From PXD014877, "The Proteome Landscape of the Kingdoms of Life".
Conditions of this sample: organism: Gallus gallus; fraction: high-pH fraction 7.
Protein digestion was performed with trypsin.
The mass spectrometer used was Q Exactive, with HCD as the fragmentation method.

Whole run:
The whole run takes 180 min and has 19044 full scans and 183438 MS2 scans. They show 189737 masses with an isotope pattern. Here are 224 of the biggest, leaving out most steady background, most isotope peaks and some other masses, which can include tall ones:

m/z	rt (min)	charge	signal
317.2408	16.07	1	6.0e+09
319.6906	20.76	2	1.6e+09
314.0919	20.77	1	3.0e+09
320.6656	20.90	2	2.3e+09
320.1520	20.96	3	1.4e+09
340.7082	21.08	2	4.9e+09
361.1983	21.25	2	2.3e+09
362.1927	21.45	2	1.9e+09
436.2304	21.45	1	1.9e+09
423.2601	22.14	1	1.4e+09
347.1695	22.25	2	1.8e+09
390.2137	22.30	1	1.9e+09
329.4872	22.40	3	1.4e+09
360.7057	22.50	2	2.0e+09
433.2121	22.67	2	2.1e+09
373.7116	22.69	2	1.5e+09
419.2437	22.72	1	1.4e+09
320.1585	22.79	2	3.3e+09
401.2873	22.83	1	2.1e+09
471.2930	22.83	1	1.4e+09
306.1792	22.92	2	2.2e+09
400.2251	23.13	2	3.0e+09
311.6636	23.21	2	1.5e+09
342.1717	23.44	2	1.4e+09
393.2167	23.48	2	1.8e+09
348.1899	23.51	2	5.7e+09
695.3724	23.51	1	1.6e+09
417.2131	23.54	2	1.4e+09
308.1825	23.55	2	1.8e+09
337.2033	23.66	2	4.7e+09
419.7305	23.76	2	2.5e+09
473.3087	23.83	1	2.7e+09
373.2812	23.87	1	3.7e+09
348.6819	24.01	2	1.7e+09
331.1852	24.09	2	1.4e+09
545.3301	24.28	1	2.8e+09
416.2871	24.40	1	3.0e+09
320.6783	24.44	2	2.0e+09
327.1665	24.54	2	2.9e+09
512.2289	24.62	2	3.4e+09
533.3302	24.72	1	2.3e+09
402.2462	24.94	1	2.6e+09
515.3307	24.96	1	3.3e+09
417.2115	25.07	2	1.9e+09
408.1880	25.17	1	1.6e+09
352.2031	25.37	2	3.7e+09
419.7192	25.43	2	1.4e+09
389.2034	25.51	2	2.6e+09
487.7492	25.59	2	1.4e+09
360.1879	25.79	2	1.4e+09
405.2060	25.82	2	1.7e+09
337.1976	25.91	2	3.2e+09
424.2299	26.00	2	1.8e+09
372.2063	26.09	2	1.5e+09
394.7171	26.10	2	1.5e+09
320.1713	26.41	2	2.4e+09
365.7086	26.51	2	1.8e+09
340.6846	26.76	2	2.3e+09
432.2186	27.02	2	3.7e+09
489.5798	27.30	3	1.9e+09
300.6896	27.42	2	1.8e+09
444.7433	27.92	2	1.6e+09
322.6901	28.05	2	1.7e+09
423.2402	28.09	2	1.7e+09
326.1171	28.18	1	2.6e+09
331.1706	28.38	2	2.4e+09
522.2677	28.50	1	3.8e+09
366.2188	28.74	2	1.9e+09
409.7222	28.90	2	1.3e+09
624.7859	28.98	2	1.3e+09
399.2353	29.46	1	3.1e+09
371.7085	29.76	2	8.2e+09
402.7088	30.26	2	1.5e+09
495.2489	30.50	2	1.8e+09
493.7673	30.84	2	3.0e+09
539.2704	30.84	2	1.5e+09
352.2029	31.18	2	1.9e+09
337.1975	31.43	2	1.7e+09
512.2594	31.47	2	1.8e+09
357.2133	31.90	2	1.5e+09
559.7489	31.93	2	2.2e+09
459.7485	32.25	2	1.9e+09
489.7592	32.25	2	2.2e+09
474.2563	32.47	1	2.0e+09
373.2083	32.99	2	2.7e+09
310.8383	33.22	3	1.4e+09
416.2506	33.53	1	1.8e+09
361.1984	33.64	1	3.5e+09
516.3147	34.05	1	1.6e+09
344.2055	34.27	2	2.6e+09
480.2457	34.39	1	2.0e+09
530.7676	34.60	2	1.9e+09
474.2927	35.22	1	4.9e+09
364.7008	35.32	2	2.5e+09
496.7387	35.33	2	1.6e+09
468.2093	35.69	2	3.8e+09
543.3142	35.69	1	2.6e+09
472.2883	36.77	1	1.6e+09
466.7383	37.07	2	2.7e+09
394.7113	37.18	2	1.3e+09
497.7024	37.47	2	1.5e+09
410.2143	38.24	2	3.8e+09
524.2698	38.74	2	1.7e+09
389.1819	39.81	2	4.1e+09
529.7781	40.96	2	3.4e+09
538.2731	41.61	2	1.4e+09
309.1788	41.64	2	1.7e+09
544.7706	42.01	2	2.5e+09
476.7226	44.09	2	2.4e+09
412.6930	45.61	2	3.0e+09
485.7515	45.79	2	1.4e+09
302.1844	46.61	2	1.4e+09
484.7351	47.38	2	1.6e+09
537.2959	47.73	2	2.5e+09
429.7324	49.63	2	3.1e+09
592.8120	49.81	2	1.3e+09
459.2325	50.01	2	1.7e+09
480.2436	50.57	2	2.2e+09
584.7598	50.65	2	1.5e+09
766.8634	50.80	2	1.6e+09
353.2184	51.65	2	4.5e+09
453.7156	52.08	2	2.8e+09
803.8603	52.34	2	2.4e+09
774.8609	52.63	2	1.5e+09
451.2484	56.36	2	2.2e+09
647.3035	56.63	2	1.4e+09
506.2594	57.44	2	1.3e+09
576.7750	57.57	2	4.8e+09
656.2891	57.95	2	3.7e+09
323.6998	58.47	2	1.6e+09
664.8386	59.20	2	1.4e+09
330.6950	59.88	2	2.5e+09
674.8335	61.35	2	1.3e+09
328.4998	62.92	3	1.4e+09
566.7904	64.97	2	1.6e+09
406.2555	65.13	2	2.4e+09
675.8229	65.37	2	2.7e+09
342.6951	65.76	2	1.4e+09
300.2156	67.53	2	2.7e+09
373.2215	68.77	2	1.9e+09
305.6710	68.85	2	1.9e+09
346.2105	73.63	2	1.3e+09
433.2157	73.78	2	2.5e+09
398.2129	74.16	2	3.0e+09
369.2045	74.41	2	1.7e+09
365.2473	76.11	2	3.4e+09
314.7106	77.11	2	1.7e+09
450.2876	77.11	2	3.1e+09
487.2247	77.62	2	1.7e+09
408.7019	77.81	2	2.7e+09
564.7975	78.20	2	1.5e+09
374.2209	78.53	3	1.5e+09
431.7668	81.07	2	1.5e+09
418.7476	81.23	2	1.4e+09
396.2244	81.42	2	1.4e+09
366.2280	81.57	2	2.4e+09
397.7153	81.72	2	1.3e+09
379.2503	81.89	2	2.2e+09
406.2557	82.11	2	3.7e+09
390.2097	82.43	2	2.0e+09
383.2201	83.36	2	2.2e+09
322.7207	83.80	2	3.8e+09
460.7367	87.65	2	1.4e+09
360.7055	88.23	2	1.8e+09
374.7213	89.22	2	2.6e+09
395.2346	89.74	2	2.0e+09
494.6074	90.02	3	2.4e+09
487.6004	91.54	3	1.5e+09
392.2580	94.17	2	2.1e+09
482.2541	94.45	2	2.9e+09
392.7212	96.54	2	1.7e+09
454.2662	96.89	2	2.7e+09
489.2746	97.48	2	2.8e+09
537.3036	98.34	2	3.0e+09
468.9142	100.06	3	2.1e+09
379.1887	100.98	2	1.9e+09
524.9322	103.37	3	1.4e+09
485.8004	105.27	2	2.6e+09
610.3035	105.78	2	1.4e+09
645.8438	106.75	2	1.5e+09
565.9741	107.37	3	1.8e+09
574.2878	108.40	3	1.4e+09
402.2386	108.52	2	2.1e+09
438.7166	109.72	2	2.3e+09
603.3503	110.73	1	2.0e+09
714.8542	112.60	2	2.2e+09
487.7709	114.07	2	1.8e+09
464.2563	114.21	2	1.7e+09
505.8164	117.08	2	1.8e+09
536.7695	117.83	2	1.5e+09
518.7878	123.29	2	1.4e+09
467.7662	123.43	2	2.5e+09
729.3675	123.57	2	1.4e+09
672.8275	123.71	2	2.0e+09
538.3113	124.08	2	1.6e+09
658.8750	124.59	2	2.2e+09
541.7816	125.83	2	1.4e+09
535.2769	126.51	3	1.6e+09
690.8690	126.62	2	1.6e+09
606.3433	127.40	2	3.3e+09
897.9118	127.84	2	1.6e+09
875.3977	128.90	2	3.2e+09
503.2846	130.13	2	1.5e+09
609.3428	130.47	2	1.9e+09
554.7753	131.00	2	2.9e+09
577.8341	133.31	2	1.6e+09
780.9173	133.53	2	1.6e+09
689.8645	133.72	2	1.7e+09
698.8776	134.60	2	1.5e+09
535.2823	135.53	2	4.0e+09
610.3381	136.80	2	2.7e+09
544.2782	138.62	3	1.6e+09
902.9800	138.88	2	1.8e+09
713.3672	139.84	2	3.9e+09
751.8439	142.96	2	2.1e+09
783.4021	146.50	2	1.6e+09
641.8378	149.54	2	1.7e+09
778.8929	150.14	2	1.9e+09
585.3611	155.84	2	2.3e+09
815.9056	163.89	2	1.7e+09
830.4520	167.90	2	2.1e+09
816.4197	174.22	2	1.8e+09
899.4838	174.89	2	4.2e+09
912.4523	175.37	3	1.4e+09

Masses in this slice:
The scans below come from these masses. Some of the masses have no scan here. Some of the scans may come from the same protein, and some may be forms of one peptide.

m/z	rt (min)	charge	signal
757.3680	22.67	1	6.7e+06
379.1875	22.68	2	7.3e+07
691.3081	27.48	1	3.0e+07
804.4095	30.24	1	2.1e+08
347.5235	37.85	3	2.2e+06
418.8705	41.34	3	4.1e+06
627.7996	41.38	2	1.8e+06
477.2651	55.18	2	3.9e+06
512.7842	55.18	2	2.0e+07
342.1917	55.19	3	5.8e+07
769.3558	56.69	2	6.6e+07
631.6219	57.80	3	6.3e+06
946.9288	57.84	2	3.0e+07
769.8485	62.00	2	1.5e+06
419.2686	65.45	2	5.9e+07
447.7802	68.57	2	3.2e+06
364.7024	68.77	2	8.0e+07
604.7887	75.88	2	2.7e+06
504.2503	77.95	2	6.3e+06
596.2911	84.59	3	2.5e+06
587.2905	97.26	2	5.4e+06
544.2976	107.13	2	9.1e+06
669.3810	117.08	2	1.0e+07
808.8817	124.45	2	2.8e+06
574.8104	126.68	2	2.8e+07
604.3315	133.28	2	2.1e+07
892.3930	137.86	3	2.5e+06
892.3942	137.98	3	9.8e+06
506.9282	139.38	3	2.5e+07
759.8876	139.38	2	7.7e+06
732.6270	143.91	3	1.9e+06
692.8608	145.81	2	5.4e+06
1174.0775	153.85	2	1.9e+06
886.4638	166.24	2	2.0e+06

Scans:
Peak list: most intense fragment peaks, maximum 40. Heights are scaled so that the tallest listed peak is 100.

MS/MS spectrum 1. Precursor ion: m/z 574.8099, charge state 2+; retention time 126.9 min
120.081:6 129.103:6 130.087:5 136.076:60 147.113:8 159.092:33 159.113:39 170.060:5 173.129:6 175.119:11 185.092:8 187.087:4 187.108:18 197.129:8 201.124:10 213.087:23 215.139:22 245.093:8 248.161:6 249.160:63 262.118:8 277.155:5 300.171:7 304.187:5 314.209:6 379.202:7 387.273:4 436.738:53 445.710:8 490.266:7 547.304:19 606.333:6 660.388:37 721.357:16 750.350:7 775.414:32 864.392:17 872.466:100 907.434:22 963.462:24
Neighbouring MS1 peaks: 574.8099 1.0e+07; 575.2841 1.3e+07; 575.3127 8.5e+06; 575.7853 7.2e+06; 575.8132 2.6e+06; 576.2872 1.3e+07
Explained peaks:
y1 +R 175.12
y3 +VI 387.27
y4 +C(cam) 547.30
y5 +I 660.39
y6 +D 775.41
y7 +P 872.47
y7^2+ 436.74
b2 +YI 277.16
y6-18^2+ 379.20
a2 249.16
PD-28 internal 185.09
PD internal 213.09
Y immonium 136.08
Candidates, best first: {"YIPDIC(cam)VIR": 0.99}
Protein: ubiquitinyl hydrolase 1 (USP9, E1BWJ5)

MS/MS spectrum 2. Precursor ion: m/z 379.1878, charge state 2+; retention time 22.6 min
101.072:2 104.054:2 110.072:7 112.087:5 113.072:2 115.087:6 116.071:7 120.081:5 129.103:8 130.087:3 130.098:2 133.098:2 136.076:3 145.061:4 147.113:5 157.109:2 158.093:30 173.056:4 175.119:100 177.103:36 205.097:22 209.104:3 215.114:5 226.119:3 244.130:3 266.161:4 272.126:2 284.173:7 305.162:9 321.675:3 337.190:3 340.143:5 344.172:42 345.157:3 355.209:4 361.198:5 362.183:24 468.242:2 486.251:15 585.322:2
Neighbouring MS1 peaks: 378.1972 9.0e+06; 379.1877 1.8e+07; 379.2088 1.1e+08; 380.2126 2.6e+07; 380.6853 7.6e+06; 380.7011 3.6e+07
Explained peaks:
y1 +K 147.11
y2 +H 284.17
y3 +A 355.21
y4 +M 486.25
y5 +V 585.32
y6^2+ +G 321.68
b2 +DG 173.06
b3 +V 272.13
y1-18 129.10
y1-17 130.09
y2-18 266.16
y4-18 468.24
a2 145.06
a3 244.13
M immonium 104.05
H immonium 110.07
Candidates, best first: {"DGVMAHK": 0.99}
Protein: ubiquitinyl hydrolase 1 (USP9, E1BWJ5) (or a close relative)

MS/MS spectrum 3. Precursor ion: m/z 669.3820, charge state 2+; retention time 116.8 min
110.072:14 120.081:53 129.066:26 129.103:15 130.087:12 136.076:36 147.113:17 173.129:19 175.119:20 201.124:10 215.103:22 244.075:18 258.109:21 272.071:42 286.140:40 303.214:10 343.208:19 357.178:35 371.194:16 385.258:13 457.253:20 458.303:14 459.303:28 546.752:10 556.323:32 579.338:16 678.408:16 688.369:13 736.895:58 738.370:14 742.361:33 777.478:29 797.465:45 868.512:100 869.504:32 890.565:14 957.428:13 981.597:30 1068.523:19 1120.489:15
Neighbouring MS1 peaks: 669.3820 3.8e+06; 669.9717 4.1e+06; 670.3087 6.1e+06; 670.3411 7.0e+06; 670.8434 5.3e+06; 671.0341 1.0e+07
Explained peaks:
y1 +R 175.12
y3 +PA 343.21
y4 +N 457.25
y5 +V 556.32
y7 +QI 797.47
b2 +VD 215.10
b3 +A 286.14
b4 +A 357.18
DAA internal 258.11
DAAI internal 371.19
Candidates, best first: {"VDAAIAQIVNPAR": 0.99}
Protein: RUN domain-containing protein 1 (RUNDC1, A0A8V0ZQH3)

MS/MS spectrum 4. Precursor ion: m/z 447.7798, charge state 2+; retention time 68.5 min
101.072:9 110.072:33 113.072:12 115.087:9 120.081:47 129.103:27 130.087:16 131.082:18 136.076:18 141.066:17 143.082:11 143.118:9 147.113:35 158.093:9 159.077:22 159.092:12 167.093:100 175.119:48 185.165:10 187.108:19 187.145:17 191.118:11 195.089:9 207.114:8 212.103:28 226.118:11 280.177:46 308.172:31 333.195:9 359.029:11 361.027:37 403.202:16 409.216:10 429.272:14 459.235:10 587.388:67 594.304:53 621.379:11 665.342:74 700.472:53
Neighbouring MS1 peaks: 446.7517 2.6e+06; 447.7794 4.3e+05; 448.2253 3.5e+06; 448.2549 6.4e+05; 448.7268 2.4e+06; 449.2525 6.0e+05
Explained peaks:
y1 +R 175.12
y5 587.39
y6 +I 700.47
b2 +H(cam)I 308.17
b3 +T 409.22
b5 +LV 621.38
y1-17 158.09
a1 167.09
a2 280.18
H immonium 110.07
Candidates, best first: {"H(cam)ITLVVR": 0.85, "none of these": 0.15}
Protein: ubiquitinyl hydrolase 1 (USP9, E1BWJ5)

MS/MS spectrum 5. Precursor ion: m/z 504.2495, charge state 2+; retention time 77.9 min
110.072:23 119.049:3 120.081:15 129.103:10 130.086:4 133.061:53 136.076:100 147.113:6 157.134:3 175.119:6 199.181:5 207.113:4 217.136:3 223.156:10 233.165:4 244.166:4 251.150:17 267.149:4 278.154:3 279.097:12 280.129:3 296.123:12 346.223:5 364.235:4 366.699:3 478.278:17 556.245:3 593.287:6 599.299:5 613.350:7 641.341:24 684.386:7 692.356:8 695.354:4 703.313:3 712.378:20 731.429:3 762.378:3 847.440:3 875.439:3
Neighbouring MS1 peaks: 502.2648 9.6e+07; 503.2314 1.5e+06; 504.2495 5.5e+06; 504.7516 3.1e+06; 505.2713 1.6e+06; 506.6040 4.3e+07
Explained peaks:
y1 +N 133.06
y2 +Y 296.12
b2 +HL 251.15
b3 +L 364.24
b4 +N 478.28
b5 +Y 641.34
b6 +A 712.38
b7 +Y 875.44
y2-17 279.10
b3-18 346.22
b6-17 695.35
a2 223.16
a5 613.35
a6 684.39
H immonium 110.07
Y immonium 136.08
Candidates, best first: {"HLLNYAYN": 0.99}
Protein: ubiquitinyl hydrolase 1 (USP9, E1BWJ5) (or a close relative)

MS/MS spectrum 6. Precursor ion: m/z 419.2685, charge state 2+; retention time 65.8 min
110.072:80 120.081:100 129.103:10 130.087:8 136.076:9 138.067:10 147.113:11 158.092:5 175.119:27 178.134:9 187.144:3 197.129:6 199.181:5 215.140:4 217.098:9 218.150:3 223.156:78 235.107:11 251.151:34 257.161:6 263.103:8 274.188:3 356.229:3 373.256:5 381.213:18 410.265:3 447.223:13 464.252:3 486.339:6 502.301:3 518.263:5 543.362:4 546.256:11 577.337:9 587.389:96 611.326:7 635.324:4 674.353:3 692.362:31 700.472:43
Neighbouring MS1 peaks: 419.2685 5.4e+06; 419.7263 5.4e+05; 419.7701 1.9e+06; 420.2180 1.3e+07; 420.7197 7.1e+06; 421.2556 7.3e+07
Against scan 4, this peptide measures about 57.02 Da lighter. Shared peaks include scan 4's y1, y5 and y6. Moved by the same mass: that scan's b2 to 251.15.
Explained peaks:
y1 +R 175.12
y2 +V 274.19
y3 +V 373.26
y4 +L 486.34
y5 +T 587.39
y6 +I 700.47
b2 +HI 251.15
y1-17 158.09
y2-17 257.16
y3-17 356.23
a2 223.16
p-18^2+ 410.27
IT-28 internal 187.14
IT-18 internal 197.13
IT internal 215.14
H immonium 110.07
Candidates, best first: {"HITLVVR": 0.99}
Protein: ubiquitinyl hydrolase 1 (USP9, E1BWJ5)

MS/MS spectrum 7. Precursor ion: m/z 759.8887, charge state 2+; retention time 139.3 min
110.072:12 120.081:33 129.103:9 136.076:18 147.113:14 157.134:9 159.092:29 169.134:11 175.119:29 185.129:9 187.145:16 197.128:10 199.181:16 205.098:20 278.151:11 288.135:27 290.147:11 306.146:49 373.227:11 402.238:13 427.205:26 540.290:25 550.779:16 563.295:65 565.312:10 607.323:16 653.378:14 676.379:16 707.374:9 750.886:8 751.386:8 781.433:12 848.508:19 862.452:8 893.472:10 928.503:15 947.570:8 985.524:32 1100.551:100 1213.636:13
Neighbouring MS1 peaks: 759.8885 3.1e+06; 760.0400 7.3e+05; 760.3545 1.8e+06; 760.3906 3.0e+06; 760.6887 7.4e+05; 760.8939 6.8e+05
Explained peaks:
y1 +R 175.12
y2 +D 290.15
y3 +H 427.21
y4 +L 540.29
y5 +I 653.38
y6 +Q 781.43
y7 +F 928.50
y8 +G 985.52
y9 +N(deam) 1100.55
y9^2+ 550.78
y10 +L 1213.64
y10^2+ 607.32
b2 +FG 205.10
b3 +T 306.15
b3-18 288.14
a3 278.15
p-18^2+ 750.89
H immonium 110.07
F immonium 120.08
p-18^2+ M+1 751.39
Candidates, best first: {"FGTLN(deam)GFQILHDR": 0.99}
Protein: ubiquitinyl hydrolase 1 (USP9, E1BWJ5) (or a close relative)

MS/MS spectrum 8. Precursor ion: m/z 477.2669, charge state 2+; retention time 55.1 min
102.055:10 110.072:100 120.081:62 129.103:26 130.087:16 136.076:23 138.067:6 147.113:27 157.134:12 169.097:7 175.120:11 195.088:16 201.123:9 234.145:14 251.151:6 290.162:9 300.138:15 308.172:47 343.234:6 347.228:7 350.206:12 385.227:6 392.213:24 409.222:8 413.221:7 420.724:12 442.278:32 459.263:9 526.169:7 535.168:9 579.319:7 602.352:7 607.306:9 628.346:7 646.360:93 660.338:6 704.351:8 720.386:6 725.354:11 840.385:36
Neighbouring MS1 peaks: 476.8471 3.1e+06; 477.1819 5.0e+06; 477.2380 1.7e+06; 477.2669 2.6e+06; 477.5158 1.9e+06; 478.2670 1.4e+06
Explained peaks:
y1 +K 147.11
y2 +S 234.15
y3 +L 347.23
y6 +PAM 646.36
y7^2+ +H 392.21
y8^2+ +G 420.72
b3 +LGH 308.17
b6 +PAM 607.31
b7 +L 720.39
y1-18 129.10
y1-17 130.09
y6-18 628.35
b3-18 290.16
PA internal 169.10
GH internal 195.09
LS internal 201.12
PAM internal 300.14
PAML internal 413.22
H immonium 110.07
Candidates, best first: {"LGHPAMLSK": 0.99}
Protein: ubiquitinyl hydrolase 1 (USP9, E1BWJ5)

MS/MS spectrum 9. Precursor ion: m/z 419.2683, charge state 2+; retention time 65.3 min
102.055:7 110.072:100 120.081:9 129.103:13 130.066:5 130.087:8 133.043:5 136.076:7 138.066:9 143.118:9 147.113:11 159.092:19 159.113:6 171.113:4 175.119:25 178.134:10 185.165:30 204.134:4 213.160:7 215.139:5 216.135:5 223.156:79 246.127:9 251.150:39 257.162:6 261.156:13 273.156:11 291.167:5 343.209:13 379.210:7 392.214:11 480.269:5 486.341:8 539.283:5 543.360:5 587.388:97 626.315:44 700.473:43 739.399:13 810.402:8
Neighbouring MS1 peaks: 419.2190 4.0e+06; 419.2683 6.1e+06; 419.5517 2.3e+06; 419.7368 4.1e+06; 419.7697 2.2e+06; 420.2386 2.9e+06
Same precursor as scan 6. Recurring here: scan 6's b2, y1, y4, y5 and y6.
Explained peaks:
y1 +R 175.12
y4 +LVV 486.34
y5 +T 587.39
y6 +I 700.47
b2 +HI 251.15
y2-17 257.16
a2 223.16
LV-28 internal 185.17
LV internal 213.16
IT internal 215.14
H immonium 110.07
Candidates, best first: {"HITLVVR": 0.90, "HLSLIVR": 0.05}
Different peptides fit this precursor.
Protein: ubiquitinyl hydrolase 1 (USP9, E1BWJ5)

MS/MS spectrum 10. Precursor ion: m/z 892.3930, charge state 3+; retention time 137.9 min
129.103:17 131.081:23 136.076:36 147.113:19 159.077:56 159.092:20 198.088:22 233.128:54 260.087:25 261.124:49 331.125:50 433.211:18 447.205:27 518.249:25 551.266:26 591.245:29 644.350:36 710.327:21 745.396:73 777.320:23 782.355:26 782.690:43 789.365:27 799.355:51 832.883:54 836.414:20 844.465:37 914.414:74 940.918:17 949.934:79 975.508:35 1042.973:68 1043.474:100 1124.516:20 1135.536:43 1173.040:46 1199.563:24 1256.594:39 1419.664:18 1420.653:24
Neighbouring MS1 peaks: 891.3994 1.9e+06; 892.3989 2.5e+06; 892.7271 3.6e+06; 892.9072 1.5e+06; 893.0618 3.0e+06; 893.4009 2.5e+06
Explained peaks:
y1 +K 147.11
y5 551.27
y7 +WV 836.41
y10 +PEH 1199.56
y11 +G 1256.59
y12 +Y 1419.66
y12^2+ 710.33
y14^2+ +GT 789.37
y15^2+ +S 832.88
y16^2+ +Y 914.41
y17^2+ +A 949.93
y18^2+ +W 1042.97
y19^2+ +Y 1124.52
y20^2+ +P 1173.04
b2 +AS 159.08
b4 +GD 331.13
b6 +PY 591.25
b7 +W 777.32
y1-18 129.10
y17-18^2+ 940.92
b3-18 198.09
a2 131.08
PY-28 internal 233.13
SGD internal 260.09
PY internal 261.12
PYW internal 447.21
Y immonium 136.08
W immonium 159.09
y18^2+ M+1 1043.47
Candidates, best first: {"ASGDPYWAYSGTYGPEHWVTSSEK": 0.99}
Protein: Receptor-type tyrosine-protein phosphatase gamma (PTPRG, A0A8V0ZH43)

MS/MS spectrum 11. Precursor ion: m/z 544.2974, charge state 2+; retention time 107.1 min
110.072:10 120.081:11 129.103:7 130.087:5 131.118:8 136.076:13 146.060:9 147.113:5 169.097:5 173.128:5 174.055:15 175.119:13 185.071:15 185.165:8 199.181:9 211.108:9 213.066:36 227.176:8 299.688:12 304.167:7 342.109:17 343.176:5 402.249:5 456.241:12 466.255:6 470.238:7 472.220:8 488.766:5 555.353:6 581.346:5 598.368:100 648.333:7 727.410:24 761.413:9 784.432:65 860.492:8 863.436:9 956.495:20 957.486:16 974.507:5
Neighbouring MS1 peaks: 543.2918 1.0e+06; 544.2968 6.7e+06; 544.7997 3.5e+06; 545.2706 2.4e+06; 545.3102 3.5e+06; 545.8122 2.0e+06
Explained peaks:
y1 +R 175.12
y3 +NL 402.25
y5 +PV 598.37
y5^2+ 299.69
y6 +E 727.41
y7 +G 784.43
y8 +W(kyn) 974.51
b2 +LW(kyn) 304.17
y5-17 581.35
y8-18 956.50
y8-17 957.49
b3-18 343.18
b4-18 472.22
Candidates, best first: {"LW(kyn)GEPVNLR": 0.90}
Protein: ubiquitinyl hydrolase 1 (USP9, E1BWJ5) (or a close relative)

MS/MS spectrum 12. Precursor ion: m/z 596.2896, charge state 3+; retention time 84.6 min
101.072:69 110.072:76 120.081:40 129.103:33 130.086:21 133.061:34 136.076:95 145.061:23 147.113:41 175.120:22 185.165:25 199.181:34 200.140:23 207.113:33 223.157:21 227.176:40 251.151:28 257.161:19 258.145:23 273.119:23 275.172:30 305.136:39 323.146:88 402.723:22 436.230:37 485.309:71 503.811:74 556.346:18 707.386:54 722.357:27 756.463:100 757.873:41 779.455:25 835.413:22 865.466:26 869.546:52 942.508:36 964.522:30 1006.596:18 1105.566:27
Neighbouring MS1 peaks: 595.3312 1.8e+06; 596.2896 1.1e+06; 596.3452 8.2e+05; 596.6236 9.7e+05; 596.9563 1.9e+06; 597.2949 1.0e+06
Explained peaks:
y1 +R 175.12
y6 779.46
y7 +Y 942.51
y8 +Y 1105.57
y12^2+ 722.36
y13^2+ +A 757.87
b2 +SG 145.06
b3 +Q 273.12
Q immonium 101.07
H immonium 110.07
Y immonium 136.08
Candidates, best first: {"SGQASGGHYYSYIIQR": 0.90}
Protein: ubiquitinyl hydrolase 1 (USP9, E1BWJ5) (or a close relative)

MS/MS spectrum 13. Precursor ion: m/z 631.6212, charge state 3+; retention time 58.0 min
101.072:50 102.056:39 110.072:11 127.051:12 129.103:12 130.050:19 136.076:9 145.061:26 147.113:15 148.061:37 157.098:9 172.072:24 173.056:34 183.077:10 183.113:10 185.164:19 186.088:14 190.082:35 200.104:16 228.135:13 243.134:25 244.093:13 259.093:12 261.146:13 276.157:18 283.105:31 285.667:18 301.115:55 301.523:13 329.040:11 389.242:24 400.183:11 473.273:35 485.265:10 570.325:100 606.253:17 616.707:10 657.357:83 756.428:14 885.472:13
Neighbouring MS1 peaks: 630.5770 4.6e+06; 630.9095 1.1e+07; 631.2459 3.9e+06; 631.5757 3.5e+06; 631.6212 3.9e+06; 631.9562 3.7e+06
Explained peaks:
y1 +K 147.11
y4 +PQT 473.27
y5 +P 570.33
y5^2+ 285.67
y6 +S 657.36
y7 +V 756.43
y8 +E 885.47
b2 +AQ 200.10
b5 +ENY 606.25
y1-18 129.10
y4-18^2+ 228.14
b2-17 183.08
Q immonium 101.07
E immonium 102.06
Y immonium 136.08
Candidates, best first: {"AQENYEGSEEVSPPQTK": 0.99}
Protein: ubiquitinyl hydrolase 1 (USP9, E1BWJ5)

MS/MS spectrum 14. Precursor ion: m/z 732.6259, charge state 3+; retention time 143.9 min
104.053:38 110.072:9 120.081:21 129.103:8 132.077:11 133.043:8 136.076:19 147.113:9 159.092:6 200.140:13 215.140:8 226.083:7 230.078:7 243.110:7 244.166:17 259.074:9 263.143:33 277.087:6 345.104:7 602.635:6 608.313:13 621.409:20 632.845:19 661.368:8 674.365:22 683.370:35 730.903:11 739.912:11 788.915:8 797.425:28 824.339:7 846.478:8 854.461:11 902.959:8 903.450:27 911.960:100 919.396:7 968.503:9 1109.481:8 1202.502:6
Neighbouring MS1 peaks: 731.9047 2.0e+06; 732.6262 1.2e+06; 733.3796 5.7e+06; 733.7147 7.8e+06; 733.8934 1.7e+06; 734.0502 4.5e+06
Explained peaks:
y1 +K 147.11
y6 824.34
y9 +GEV 1109.48
b2 +NQ 243.11
y1-18 129.10
b2-17 226.08
M immonium 104.05
H immonium 110.07
F immonium 120.08
C(cam) immonium 133.04
Y immonium 136.08
Candidates, best first: {"NQC(cam)FGGEYMGEVFDHM(ox)MK": 0.30, "NQC(cam)FGGEYMGEVFDHMM(ox)K": 0.30, "none of these": 0.40}
The peaks do not settle the modification site.
Protein: ubiquitinyl hydrolase 1 (USP9, E1BWJ5) (or a close relative), if the peptide is right

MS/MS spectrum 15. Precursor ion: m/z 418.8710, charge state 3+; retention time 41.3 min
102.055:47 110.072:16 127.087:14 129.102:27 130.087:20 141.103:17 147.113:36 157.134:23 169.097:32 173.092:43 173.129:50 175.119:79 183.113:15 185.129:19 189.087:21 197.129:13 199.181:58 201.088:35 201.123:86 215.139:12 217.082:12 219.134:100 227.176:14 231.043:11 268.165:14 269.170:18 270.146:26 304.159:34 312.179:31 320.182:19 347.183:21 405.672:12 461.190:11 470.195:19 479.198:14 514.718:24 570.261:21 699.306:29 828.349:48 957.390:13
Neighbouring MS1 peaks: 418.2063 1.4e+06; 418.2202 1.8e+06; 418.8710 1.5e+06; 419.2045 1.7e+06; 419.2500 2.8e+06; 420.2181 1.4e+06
Explained peaks:
y1 +R 175.12
y2 +H 312.18
y4 +EE 570.26
y5 +E 699.31
y6 +E 828.35
y7 +E 957.39
y7^2+ 479.20
y8^2+ +A 514.72
b2 +LL 227.18
y6-18^2+ 405.67
y7-18^2+ 470.20
a2 199.18
E immonium 102.06
H immonium 110.07
Candidates, best first: {"LLAEEEEEHR": 0.99}
Protein: RING-type E3 ubiquitin transferase (RNF168, A0A8V1A2A1)

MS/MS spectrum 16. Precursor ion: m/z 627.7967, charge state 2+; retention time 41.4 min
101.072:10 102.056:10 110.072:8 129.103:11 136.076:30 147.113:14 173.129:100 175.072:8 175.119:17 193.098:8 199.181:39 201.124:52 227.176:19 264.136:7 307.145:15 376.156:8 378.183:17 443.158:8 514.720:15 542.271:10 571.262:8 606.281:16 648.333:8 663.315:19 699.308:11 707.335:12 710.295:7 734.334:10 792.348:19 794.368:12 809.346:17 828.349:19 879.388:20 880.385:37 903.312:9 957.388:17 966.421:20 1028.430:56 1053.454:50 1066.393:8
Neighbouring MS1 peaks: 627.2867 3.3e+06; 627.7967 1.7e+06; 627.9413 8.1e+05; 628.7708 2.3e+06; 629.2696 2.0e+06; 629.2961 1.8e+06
Same neutral mass as scan 15, in a different charge state and at about the same time. Shared peaks include scan 15's b2, y1, y5, y6, y7 and y8^2+.
Explained peaks:
y1 +R 175.12
y5 699.31
y6 +E 828.35
y7 +E 957.39
y8 +A 1028.43
y8^2+ 514.72
y9^2+ +L 571.26
b2 +LL 227.18
a2 199.18
E immonium 102.06
H immonium 110.07
Candidates, best first: {"LLAEEEEEHR": 0.90}
Protein: RING-type E3 ubiquitin transferase (RNF168, A0A8V1A2A1)

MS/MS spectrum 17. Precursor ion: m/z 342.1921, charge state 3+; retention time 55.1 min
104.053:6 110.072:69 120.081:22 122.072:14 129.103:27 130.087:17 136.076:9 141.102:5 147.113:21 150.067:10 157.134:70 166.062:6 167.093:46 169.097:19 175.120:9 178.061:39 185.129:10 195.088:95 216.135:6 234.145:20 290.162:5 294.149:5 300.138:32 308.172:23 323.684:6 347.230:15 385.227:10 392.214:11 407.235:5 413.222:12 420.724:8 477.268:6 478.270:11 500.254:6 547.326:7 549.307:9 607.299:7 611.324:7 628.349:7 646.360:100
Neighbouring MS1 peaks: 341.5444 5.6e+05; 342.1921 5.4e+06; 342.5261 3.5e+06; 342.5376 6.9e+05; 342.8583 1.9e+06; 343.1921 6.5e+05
Compared with scan 8, this peptide measures about 71.04 Da heavier. The two peak together, so the shorter may have broken off the longer in the ion source. Shared peaks include that scan's y1, y2, y3, y6, y7^2+ and y8^2+.
Explained peaks:
y1 +K 147.11
y2 +S 234.15
y3 +L 347.23
y4 +M 478.27
y5 +A 549.31
y6 +P 646.36
y6^2+ 323.68
y7^2+ +H 392.21
y8^2+ +G 420.72
y9^2+ +L 477.27
b2 +AL 185.13
y1-18 129.10
y1-17 130.09
y2-18 216.14
y6-18 628.35
a2 157.13
PA-28 internal 141.10
GH-28 internal 167.09
PA internal 169.10
GH internal 195.09
PAM internal 300.14
LGH internal 308.17
PAML internal 413.22
PAMLS internal 500.25
M immonium 104.05
H immonium 110.07
Candidates, best first: {"ALGHPAMLSK": 0.99}
Protein: ubiquitinyl hydrolase 1 (USP9, E1BWJ5)

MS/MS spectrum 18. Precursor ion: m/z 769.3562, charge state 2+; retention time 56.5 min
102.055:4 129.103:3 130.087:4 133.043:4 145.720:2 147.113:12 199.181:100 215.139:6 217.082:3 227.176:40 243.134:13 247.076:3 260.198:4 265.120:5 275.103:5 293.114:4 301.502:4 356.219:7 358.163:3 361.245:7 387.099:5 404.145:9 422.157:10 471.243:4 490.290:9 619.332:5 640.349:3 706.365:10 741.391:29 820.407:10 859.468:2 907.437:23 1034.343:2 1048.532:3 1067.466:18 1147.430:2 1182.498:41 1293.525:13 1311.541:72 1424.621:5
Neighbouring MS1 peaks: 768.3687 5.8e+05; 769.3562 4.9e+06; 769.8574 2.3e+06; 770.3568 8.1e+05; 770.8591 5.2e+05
Explained peaks:
y1 +K 147.11
y2 +I 260.20
y3 +T 361.25
y4 +E 490.29
y5 +E 619.33
y6 +S 706.37
y7 +N 820.41
y8 +S 907.44
y9 +C(cam) 1067.47
y10 +D 1182.50
y11 +E 1311.54
y12 +I 1424.62
b2 +II 227.18
b3 +E 356.22
b4 +D 471.24
y1-18 129.10
y1-17 130.09
y11-18 1293.53
a2 199.18
TI internal 215.14
SE internal 217.08
IE internal 243.13
IED internal 358.16
E immonium 102.06
C(cam) immonium 133.04
Candidates, best first: {"IIEDC(cam)SNSEETIK": 0.99}
Protein: ubiquitinyl hydrolase 1 (USP9, E1BWJ5)

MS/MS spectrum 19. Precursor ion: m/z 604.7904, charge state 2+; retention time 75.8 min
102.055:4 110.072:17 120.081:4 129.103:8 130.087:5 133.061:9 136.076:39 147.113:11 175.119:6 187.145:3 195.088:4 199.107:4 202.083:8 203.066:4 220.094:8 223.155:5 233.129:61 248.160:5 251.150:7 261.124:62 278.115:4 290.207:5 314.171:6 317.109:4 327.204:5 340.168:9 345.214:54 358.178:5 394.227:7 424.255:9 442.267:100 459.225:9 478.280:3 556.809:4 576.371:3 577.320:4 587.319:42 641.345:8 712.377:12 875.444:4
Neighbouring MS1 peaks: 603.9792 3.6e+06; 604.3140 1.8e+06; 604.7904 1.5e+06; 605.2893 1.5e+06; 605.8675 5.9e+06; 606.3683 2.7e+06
Compared with scan 5, the neutral mass is about 201.08 Da heavier. Recurring here: that scan's b2, b4, b5, b6, b7 and y1.
Explained peaks:
y1 +N 133.06
y2 +S 220.09
b2 +HL 251.15
b4 +LN 478.28
b5 +Y 641.35
b6 +A 712.38
b7 +Y 875.44
y2-18 202.08
y2-17 203.07
y3-17 317.11
a2 223.16
H immonium 110.07
Y immonium 136.08
Candidates, best first: {"HLLNYAYNSN": 0.95}
Protein: ubiquitinyl hydrolase 1 (USP9, E1BWJ5)

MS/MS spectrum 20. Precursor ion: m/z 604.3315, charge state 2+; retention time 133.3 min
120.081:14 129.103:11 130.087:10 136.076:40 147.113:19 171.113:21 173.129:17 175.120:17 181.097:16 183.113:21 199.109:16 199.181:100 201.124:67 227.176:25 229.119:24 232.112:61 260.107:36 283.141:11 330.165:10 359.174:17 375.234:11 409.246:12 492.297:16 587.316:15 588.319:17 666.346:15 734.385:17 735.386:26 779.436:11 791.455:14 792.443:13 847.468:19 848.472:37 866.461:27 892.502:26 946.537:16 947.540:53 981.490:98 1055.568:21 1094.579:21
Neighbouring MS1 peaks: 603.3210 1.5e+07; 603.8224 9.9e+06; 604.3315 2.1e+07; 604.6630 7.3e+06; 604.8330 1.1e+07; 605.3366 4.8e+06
Explained peaks:
y1 +K 147.11
y3 +YV 409.25
y5 +EQ 666.35
y6 +L 779.44
y7 +S 866.46
y8 +D 981.49
y9 +L 1094.58
b2 +LL 227.18
y1-18 129.10
y1-17 130.09
a2 199.18
SLE internal 330.17
Y immonium 136.08
Candidates, best first: {"LLDSLEQYVK": 0.99}
Protein: ubiquitinyl hydrolase 1 (USP9, E1BWJ5) (or a close relative)

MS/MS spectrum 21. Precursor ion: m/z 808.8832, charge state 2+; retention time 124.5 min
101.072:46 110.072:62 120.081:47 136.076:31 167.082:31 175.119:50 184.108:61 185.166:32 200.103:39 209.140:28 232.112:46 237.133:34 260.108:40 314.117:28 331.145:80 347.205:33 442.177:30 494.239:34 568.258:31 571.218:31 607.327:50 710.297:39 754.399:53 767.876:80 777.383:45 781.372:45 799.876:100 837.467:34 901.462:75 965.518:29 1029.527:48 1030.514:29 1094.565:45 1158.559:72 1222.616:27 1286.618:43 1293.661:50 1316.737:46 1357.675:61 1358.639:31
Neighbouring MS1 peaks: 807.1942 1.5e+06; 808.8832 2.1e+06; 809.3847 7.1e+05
Explained peaks:
y1 +R 175.12
y3 +AT 347.21
y4 +M(ox) 494.24
y5 +L 607.33
y6 +F 754.40
y7 +F 901.46
y8 +Q 1029.53
y9 +E 1158.56
y10 +Q 1286.62
y11 +A 1357.68
b2 +QM 260.11
b3 +A 331.15
y7-64 837.47
y8-64 965.52
y9-64 1094.57
y11-64 1293.66
b3-17 314.12
b4-17 442.18
b5-17 571.22
a1 101.07
a2 232.11
p-18^2+ 799.88
AQ internal 200.10
F immonium 120.08
Candidates, best first: {"QMAQEQFFLM(ox)ATR": 0.99}
Protein: ubiquitinyl hydrolase 1 (USP9, E1BWJ5)

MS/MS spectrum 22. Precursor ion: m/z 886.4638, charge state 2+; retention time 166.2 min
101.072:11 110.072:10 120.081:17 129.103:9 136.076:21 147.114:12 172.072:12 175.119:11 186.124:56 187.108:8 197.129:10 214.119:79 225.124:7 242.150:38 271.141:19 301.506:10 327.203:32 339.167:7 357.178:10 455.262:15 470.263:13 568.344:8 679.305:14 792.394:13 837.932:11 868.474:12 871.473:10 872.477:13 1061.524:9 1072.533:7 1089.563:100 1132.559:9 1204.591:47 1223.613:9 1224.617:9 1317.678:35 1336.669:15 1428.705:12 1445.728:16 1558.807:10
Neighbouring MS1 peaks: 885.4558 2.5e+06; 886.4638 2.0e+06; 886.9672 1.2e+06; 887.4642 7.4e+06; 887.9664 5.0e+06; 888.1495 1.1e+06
Explained peaks:
y1 +K 147.11
y6 679.31
y7 +L 792.39
y10 +PSL 1089.56
y11 +D 1204.59
y12 +L 1317.68
y13 +Q 1445.73
y14 +L 1558.81
b2 +NV 214.12
b3 +L 327.20
b4 +Q 455.26
b5 +L 568.34
y1-18 129.10
y10-17 1072.53
y13-17 1428.71
a2 186.12
NG internal 172.07
LQ internal 242.15
QLD internal 357.18
LQLD internal 470.26
Q immonium 101.07
Candidates, best first: {"NVLQLDPSLLTENGMK": 0.99}
Protein: ubiquitinyl hydrolase 1 (USP9, E1BWJ5) (or a close relative)

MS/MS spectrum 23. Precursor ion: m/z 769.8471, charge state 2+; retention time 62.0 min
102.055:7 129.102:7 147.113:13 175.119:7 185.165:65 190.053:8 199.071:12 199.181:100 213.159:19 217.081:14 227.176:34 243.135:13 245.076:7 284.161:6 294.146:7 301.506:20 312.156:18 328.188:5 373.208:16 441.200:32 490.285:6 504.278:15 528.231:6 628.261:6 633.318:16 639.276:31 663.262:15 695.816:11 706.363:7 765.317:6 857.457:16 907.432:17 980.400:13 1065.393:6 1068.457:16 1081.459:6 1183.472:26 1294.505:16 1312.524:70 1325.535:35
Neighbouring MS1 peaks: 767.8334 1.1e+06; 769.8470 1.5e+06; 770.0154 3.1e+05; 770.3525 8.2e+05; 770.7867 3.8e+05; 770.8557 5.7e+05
Relative to scan 18, this peptide measures about 0.98 Da heavier. The peaks in common include that scan's b2, y1, y4 and y6. Shifted by that mass: scan 18's y9 to 1068.46, y10 to 1183.47, y11 to 1312.52.
Explained peaks:
y1 +K 147.11
y4 +ETI 490.29
y6 +SE 706.36
y9 +C(cam)SN(deam) 1068.46
y10 +D 1183.47
y11 +E 1312.52
b2 +II 227.18
y1-18 129.10
y11-18 1294.51
a2 199.18
E immonium 102.06
Candidates, best first: {"IIEDC(cam)SN(deam)SEETIK": 0.95}
Protein: ubiquitinyl hydrolase 1 (USP9, E1BWJ5)

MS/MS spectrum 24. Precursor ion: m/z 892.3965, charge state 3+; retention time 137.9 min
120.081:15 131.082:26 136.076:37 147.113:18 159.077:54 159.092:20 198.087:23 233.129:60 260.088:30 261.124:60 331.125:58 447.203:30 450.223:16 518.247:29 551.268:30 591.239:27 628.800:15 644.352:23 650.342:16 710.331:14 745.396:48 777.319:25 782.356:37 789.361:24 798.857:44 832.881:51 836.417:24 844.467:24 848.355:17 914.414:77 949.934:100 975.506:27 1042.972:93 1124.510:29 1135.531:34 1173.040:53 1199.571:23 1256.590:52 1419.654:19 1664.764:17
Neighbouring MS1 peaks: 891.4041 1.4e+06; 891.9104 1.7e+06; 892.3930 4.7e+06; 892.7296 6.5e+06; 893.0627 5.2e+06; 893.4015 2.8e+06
Same precursor as scan 10 and at about the same time. Recurring here: scan 10's y12^2+, y14^2+, y15^2+, y16^2+, y17^2+, y18^2+, y19^2+ and y20^2+.
Explained peaks:
y1 +K 147.11
y4 +SSE 450.22
y5 +T 551.27
y6 +V 650.34
y7 +W 836.42
y10 +PEH 1199.57
y11 +G 1256.59
y11^2+ 628.80
y12 +Y 1419.65
y12^2+ 710.33
y14^2+ +GT 789.36
y15 +S 1664.76
y15^2+ 832.88
y16^2+ +Y 914.41
y17^2+ +A 949.93
y18^2+ +W 1042.97
y19^2+ +Y 1124.51
y20^2+ +P 1173.04
b2 +AS 159.08
b4 +GD 331.13
b6 +PY 591.24
b7 +W 777.32
b8 +A 848.36
b3-18 198.09
a2 131.08
PY-28 internal 233.13
SGD internal 260.09
PY internal 261.12
PYW internal 447.20
Y immonium 136.08
W immonium 159.09
Candidates, best first: {"ASGDPYWAYSGTYGPEHWVTSSEK": 0.99}
Protein: Receptor-type tyrosine-protein phosphatase gamma (PTPRG, A0A8V0ZH43)

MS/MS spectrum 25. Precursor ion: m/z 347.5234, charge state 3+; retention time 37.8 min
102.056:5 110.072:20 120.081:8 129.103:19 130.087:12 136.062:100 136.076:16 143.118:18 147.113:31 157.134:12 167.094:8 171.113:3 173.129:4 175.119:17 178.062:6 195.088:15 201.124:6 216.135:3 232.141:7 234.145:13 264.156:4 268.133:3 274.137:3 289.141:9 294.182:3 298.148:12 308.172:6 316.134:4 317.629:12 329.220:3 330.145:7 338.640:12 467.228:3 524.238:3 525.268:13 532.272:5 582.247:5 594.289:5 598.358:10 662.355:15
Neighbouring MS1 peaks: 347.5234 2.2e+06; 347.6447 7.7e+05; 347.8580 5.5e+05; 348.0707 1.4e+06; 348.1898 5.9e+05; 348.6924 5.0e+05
Relative to scan 17, the neutral mass is about 15.99 Da heavier. Recurring here: scan 17's y1 and y2. Moved by the same mass: that scan's y6 to 662.36.
Explained peaks:
y1 +K 147.11
y2 +S 234.15
y6 662.36
y1-18 129.10
y1-17 130.09
y2-18 216.14
y3-18 329.22
y6-64 598.36
a2 157.13
LGH internal 308.17
PAM(ox) internal 316.13
H immonium 110.07
Candidates, best first: {"ALGHPAM(ox)LSK": 0.90}
Protein: ubiquitinyl hydrolase 1 (USP9, E1BWJ5)

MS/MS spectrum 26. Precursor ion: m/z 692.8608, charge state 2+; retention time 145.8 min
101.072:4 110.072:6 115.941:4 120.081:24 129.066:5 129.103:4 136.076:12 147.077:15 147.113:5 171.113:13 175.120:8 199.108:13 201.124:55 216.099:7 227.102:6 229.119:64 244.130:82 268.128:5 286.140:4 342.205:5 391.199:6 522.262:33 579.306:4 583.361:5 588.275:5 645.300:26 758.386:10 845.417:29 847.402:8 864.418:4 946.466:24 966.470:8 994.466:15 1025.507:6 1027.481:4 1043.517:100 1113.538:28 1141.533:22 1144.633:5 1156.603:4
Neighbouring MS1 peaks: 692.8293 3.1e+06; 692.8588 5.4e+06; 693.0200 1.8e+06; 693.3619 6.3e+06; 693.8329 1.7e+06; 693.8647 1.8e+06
Explained peaks:
y1 +R 175.12
y4 +SYY 588.28
y5 +G 645.30
y6 +L 758.39
y7 +S 845.42
y8 +T 946.47
y9 +P 1043.52
y9^2+ 522.26
y10 +L 1156.60
b2 +DL 229.12
b3 +L 342.21
y9-18 1025.51
a2 201.12
LG internal 171.11
PT internal 199.11
PTS-18 internal 268.13
PTS internal 286.14
Y immonium 136.08
Candidates, best first: {"DLLPTSLGSYYR": 0.99}
Protein: Receptor-type tyrosine-protein phosphatase gamma (PTPRG, A0A8V0ZH43)

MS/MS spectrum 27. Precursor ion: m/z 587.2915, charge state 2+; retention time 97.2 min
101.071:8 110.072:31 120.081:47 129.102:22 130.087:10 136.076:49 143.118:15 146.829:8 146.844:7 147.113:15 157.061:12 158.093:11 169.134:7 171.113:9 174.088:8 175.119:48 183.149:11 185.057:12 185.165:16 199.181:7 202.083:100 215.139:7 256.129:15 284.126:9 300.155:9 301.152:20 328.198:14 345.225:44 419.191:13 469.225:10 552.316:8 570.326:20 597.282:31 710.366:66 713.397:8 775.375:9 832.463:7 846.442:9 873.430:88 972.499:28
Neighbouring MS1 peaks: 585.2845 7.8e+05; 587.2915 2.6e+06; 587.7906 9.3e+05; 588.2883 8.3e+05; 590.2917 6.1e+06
Explained peaks:
y1 +R 175.12
y3 +YM 469.23
y4 +Q 597.28
y5 +L 710.37
y6 +Y 873.43
y7 +V 972.50
b2 +SN 202.08
b3 +V 301.15
y1-17 158.09
b2-17 185.06
b3-17 284.13
a2 174.09
Q immonium 101.07
Y immonium 136.08
Candidates, best first: {"SNVYLQYMR": 0.99}
Protein: ubiquitinyl hydrolase 1 (USP9, E1BWJ5)

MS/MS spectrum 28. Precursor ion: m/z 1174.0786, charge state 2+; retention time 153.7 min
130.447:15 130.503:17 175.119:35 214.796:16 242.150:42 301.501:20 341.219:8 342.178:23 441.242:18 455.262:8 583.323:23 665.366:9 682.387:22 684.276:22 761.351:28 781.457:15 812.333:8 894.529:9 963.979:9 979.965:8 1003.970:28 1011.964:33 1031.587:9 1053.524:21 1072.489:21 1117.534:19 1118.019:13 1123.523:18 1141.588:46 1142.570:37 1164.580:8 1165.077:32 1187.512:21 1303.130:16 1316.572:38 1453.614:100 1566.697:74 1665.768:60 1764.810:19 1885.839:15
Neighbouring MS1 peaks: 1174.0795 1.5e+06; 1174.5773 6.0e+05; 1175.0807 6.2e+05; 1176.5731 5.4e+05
Explained peaks:
y1 +R 175.12
y5 684.28
y6 +Q 812.33
y8 +FI 1072.49
y9 +D 1187.51
y10 +E 1316.57
y11 +H 1453.61
y12 +I 1566.70
y13 +V 1665.77
y16^2+ +NQV 1003.97
y18^2+ +QV 1117.53
b2 +LQ 242.15
b3 +V 341.22
b4 +N 455.26
b5 +Q 583.32
b6 +V 682.39
b7 +V 781.46
b8 +I 894.53
b9 +H 1031.59
b6-17 665.37
p-18^2+ 1165.08
QVN internal 342.18
VNQV internal 441.24
Candidates, best first: {"LQVNQVVIHEDFIQSC(cam)FDR": 0.99}
Protein: ubiquitinyl hydrolase 1 (USP9, E1BWJ5)

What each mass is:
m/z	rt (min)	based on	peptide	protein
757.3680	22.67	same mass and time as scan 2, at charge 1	DGVMAHK	USP9 (or a close relative)
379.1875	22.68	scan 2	DGVMAHK	USP9 (or a close relative)
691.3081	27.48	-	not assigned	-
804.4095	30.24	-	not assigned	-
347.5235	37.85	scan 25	ALGHPAM(ox)LSK	USP9
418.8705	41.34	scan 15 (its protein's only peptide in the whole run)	LLAEEEEEHR	RNF168 (rests on one peptide)
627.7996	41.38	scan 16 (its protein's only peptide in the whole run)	LLAEEEEEHR	RNF168 (rests on one peptide)
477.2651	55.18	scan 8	LGHPAMLSK	USP9
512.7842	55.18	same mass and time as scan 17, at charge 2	ALGHPAMLSK	USP9
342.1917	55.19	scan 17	ALGHPAMLSK	USP9
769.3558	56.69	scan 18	IIEDC(cam)SNSEETIK	USP9
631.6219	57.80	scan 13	AQENYEGSEEVSPPQTK	USP9
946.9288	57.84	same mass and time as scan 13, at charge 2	AQENYEGSEEVSPPQTK	USP9
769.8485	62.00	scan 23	IIEDC(cam)SN(deam)SEETIK	USP9
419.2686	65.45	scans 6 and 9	HITLVVR	USP9
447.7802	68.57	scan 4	H(cam)ITLVVR	USP9
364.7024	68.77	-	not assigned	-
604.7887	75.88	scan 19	HLLNYAYNSN	USP9
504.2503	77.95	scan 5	HLLNYAYN	USP9 (or a close relative)
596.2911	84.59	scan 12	SGQASGGHYYSYIIQR	USP9 (or a close relative)
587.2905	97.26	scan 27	SNVYLQYMR	USP9
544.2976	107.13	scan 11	LW(kyn)GEPVNLR	USP9 (or a close relative)
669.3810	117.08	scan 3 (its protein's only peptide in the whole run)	VDAAIAQIVNPAR	RUNDC1 (rests on one peptide)
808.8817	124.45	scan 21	QMAQEQFFLM(ox)ATR	USP9
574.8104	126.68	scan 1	YIPDIC(cam)VIR	USP9
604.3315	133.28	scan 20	LLDSLEQYVK	USP9 (or a close relative)
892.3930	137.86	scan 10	ASGDPYWAYSGTYGPEHWVTSSEK	PTPRG
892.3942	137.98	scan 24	ASGDPYWAYSGTYGPEHWVTSSEK	PTPRG
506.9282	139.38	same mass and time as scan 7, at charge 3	FGTLN(deam)GFQILHDR	USP9 (or a close relative)
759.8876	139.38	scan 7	FGTLN(deam)GFQILHDR	USP9 (or a close relative)
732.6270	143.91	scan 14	NQC(cam)FGGEYMGEVFDHM(ox)MK (only a guess)	USP9 (or a close relative), if the peptide is right
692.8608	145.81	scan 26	DLLPTSLGSYYR	PTPRG
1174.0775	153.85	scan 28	LQVNQVVIHEDFIQSC(cam)FDR	USP9
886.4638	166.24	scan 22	NVLQLDPSLLTENGMK	USP9 (or a close relative)

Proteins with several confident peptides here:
- Scans 1, 2, 4, 5, 6, 7, 8, 9, 11, 12, 13, 17, 18, 19, 20, 21, 22, 23, 25, 27 and 28: 17 peptides of ubiquitinyl hydrolase 1 (USP9, E1BWJ5). These scans cover residues 228-240, 500-506, 723-738, 804-822, 885-891, 1232-1240, 1330-1342, 1381-1390, 1471-1479, 1673-1681, 1703-1712, 1750-1759, 1871-1886, 2288-2300 and 2535-2551 of its 2552 residues. 7 of the peptides could also come from a close relative. Scan 14 may belong here too.
- Scans 10, 24 and 26: 2 peptides of Receptor-type tyrosine-protein phosphatase gamma (PTPRG, A0A8V0ZH43). These scans cover residues 109-132 and 295-306 of its 1477 residues.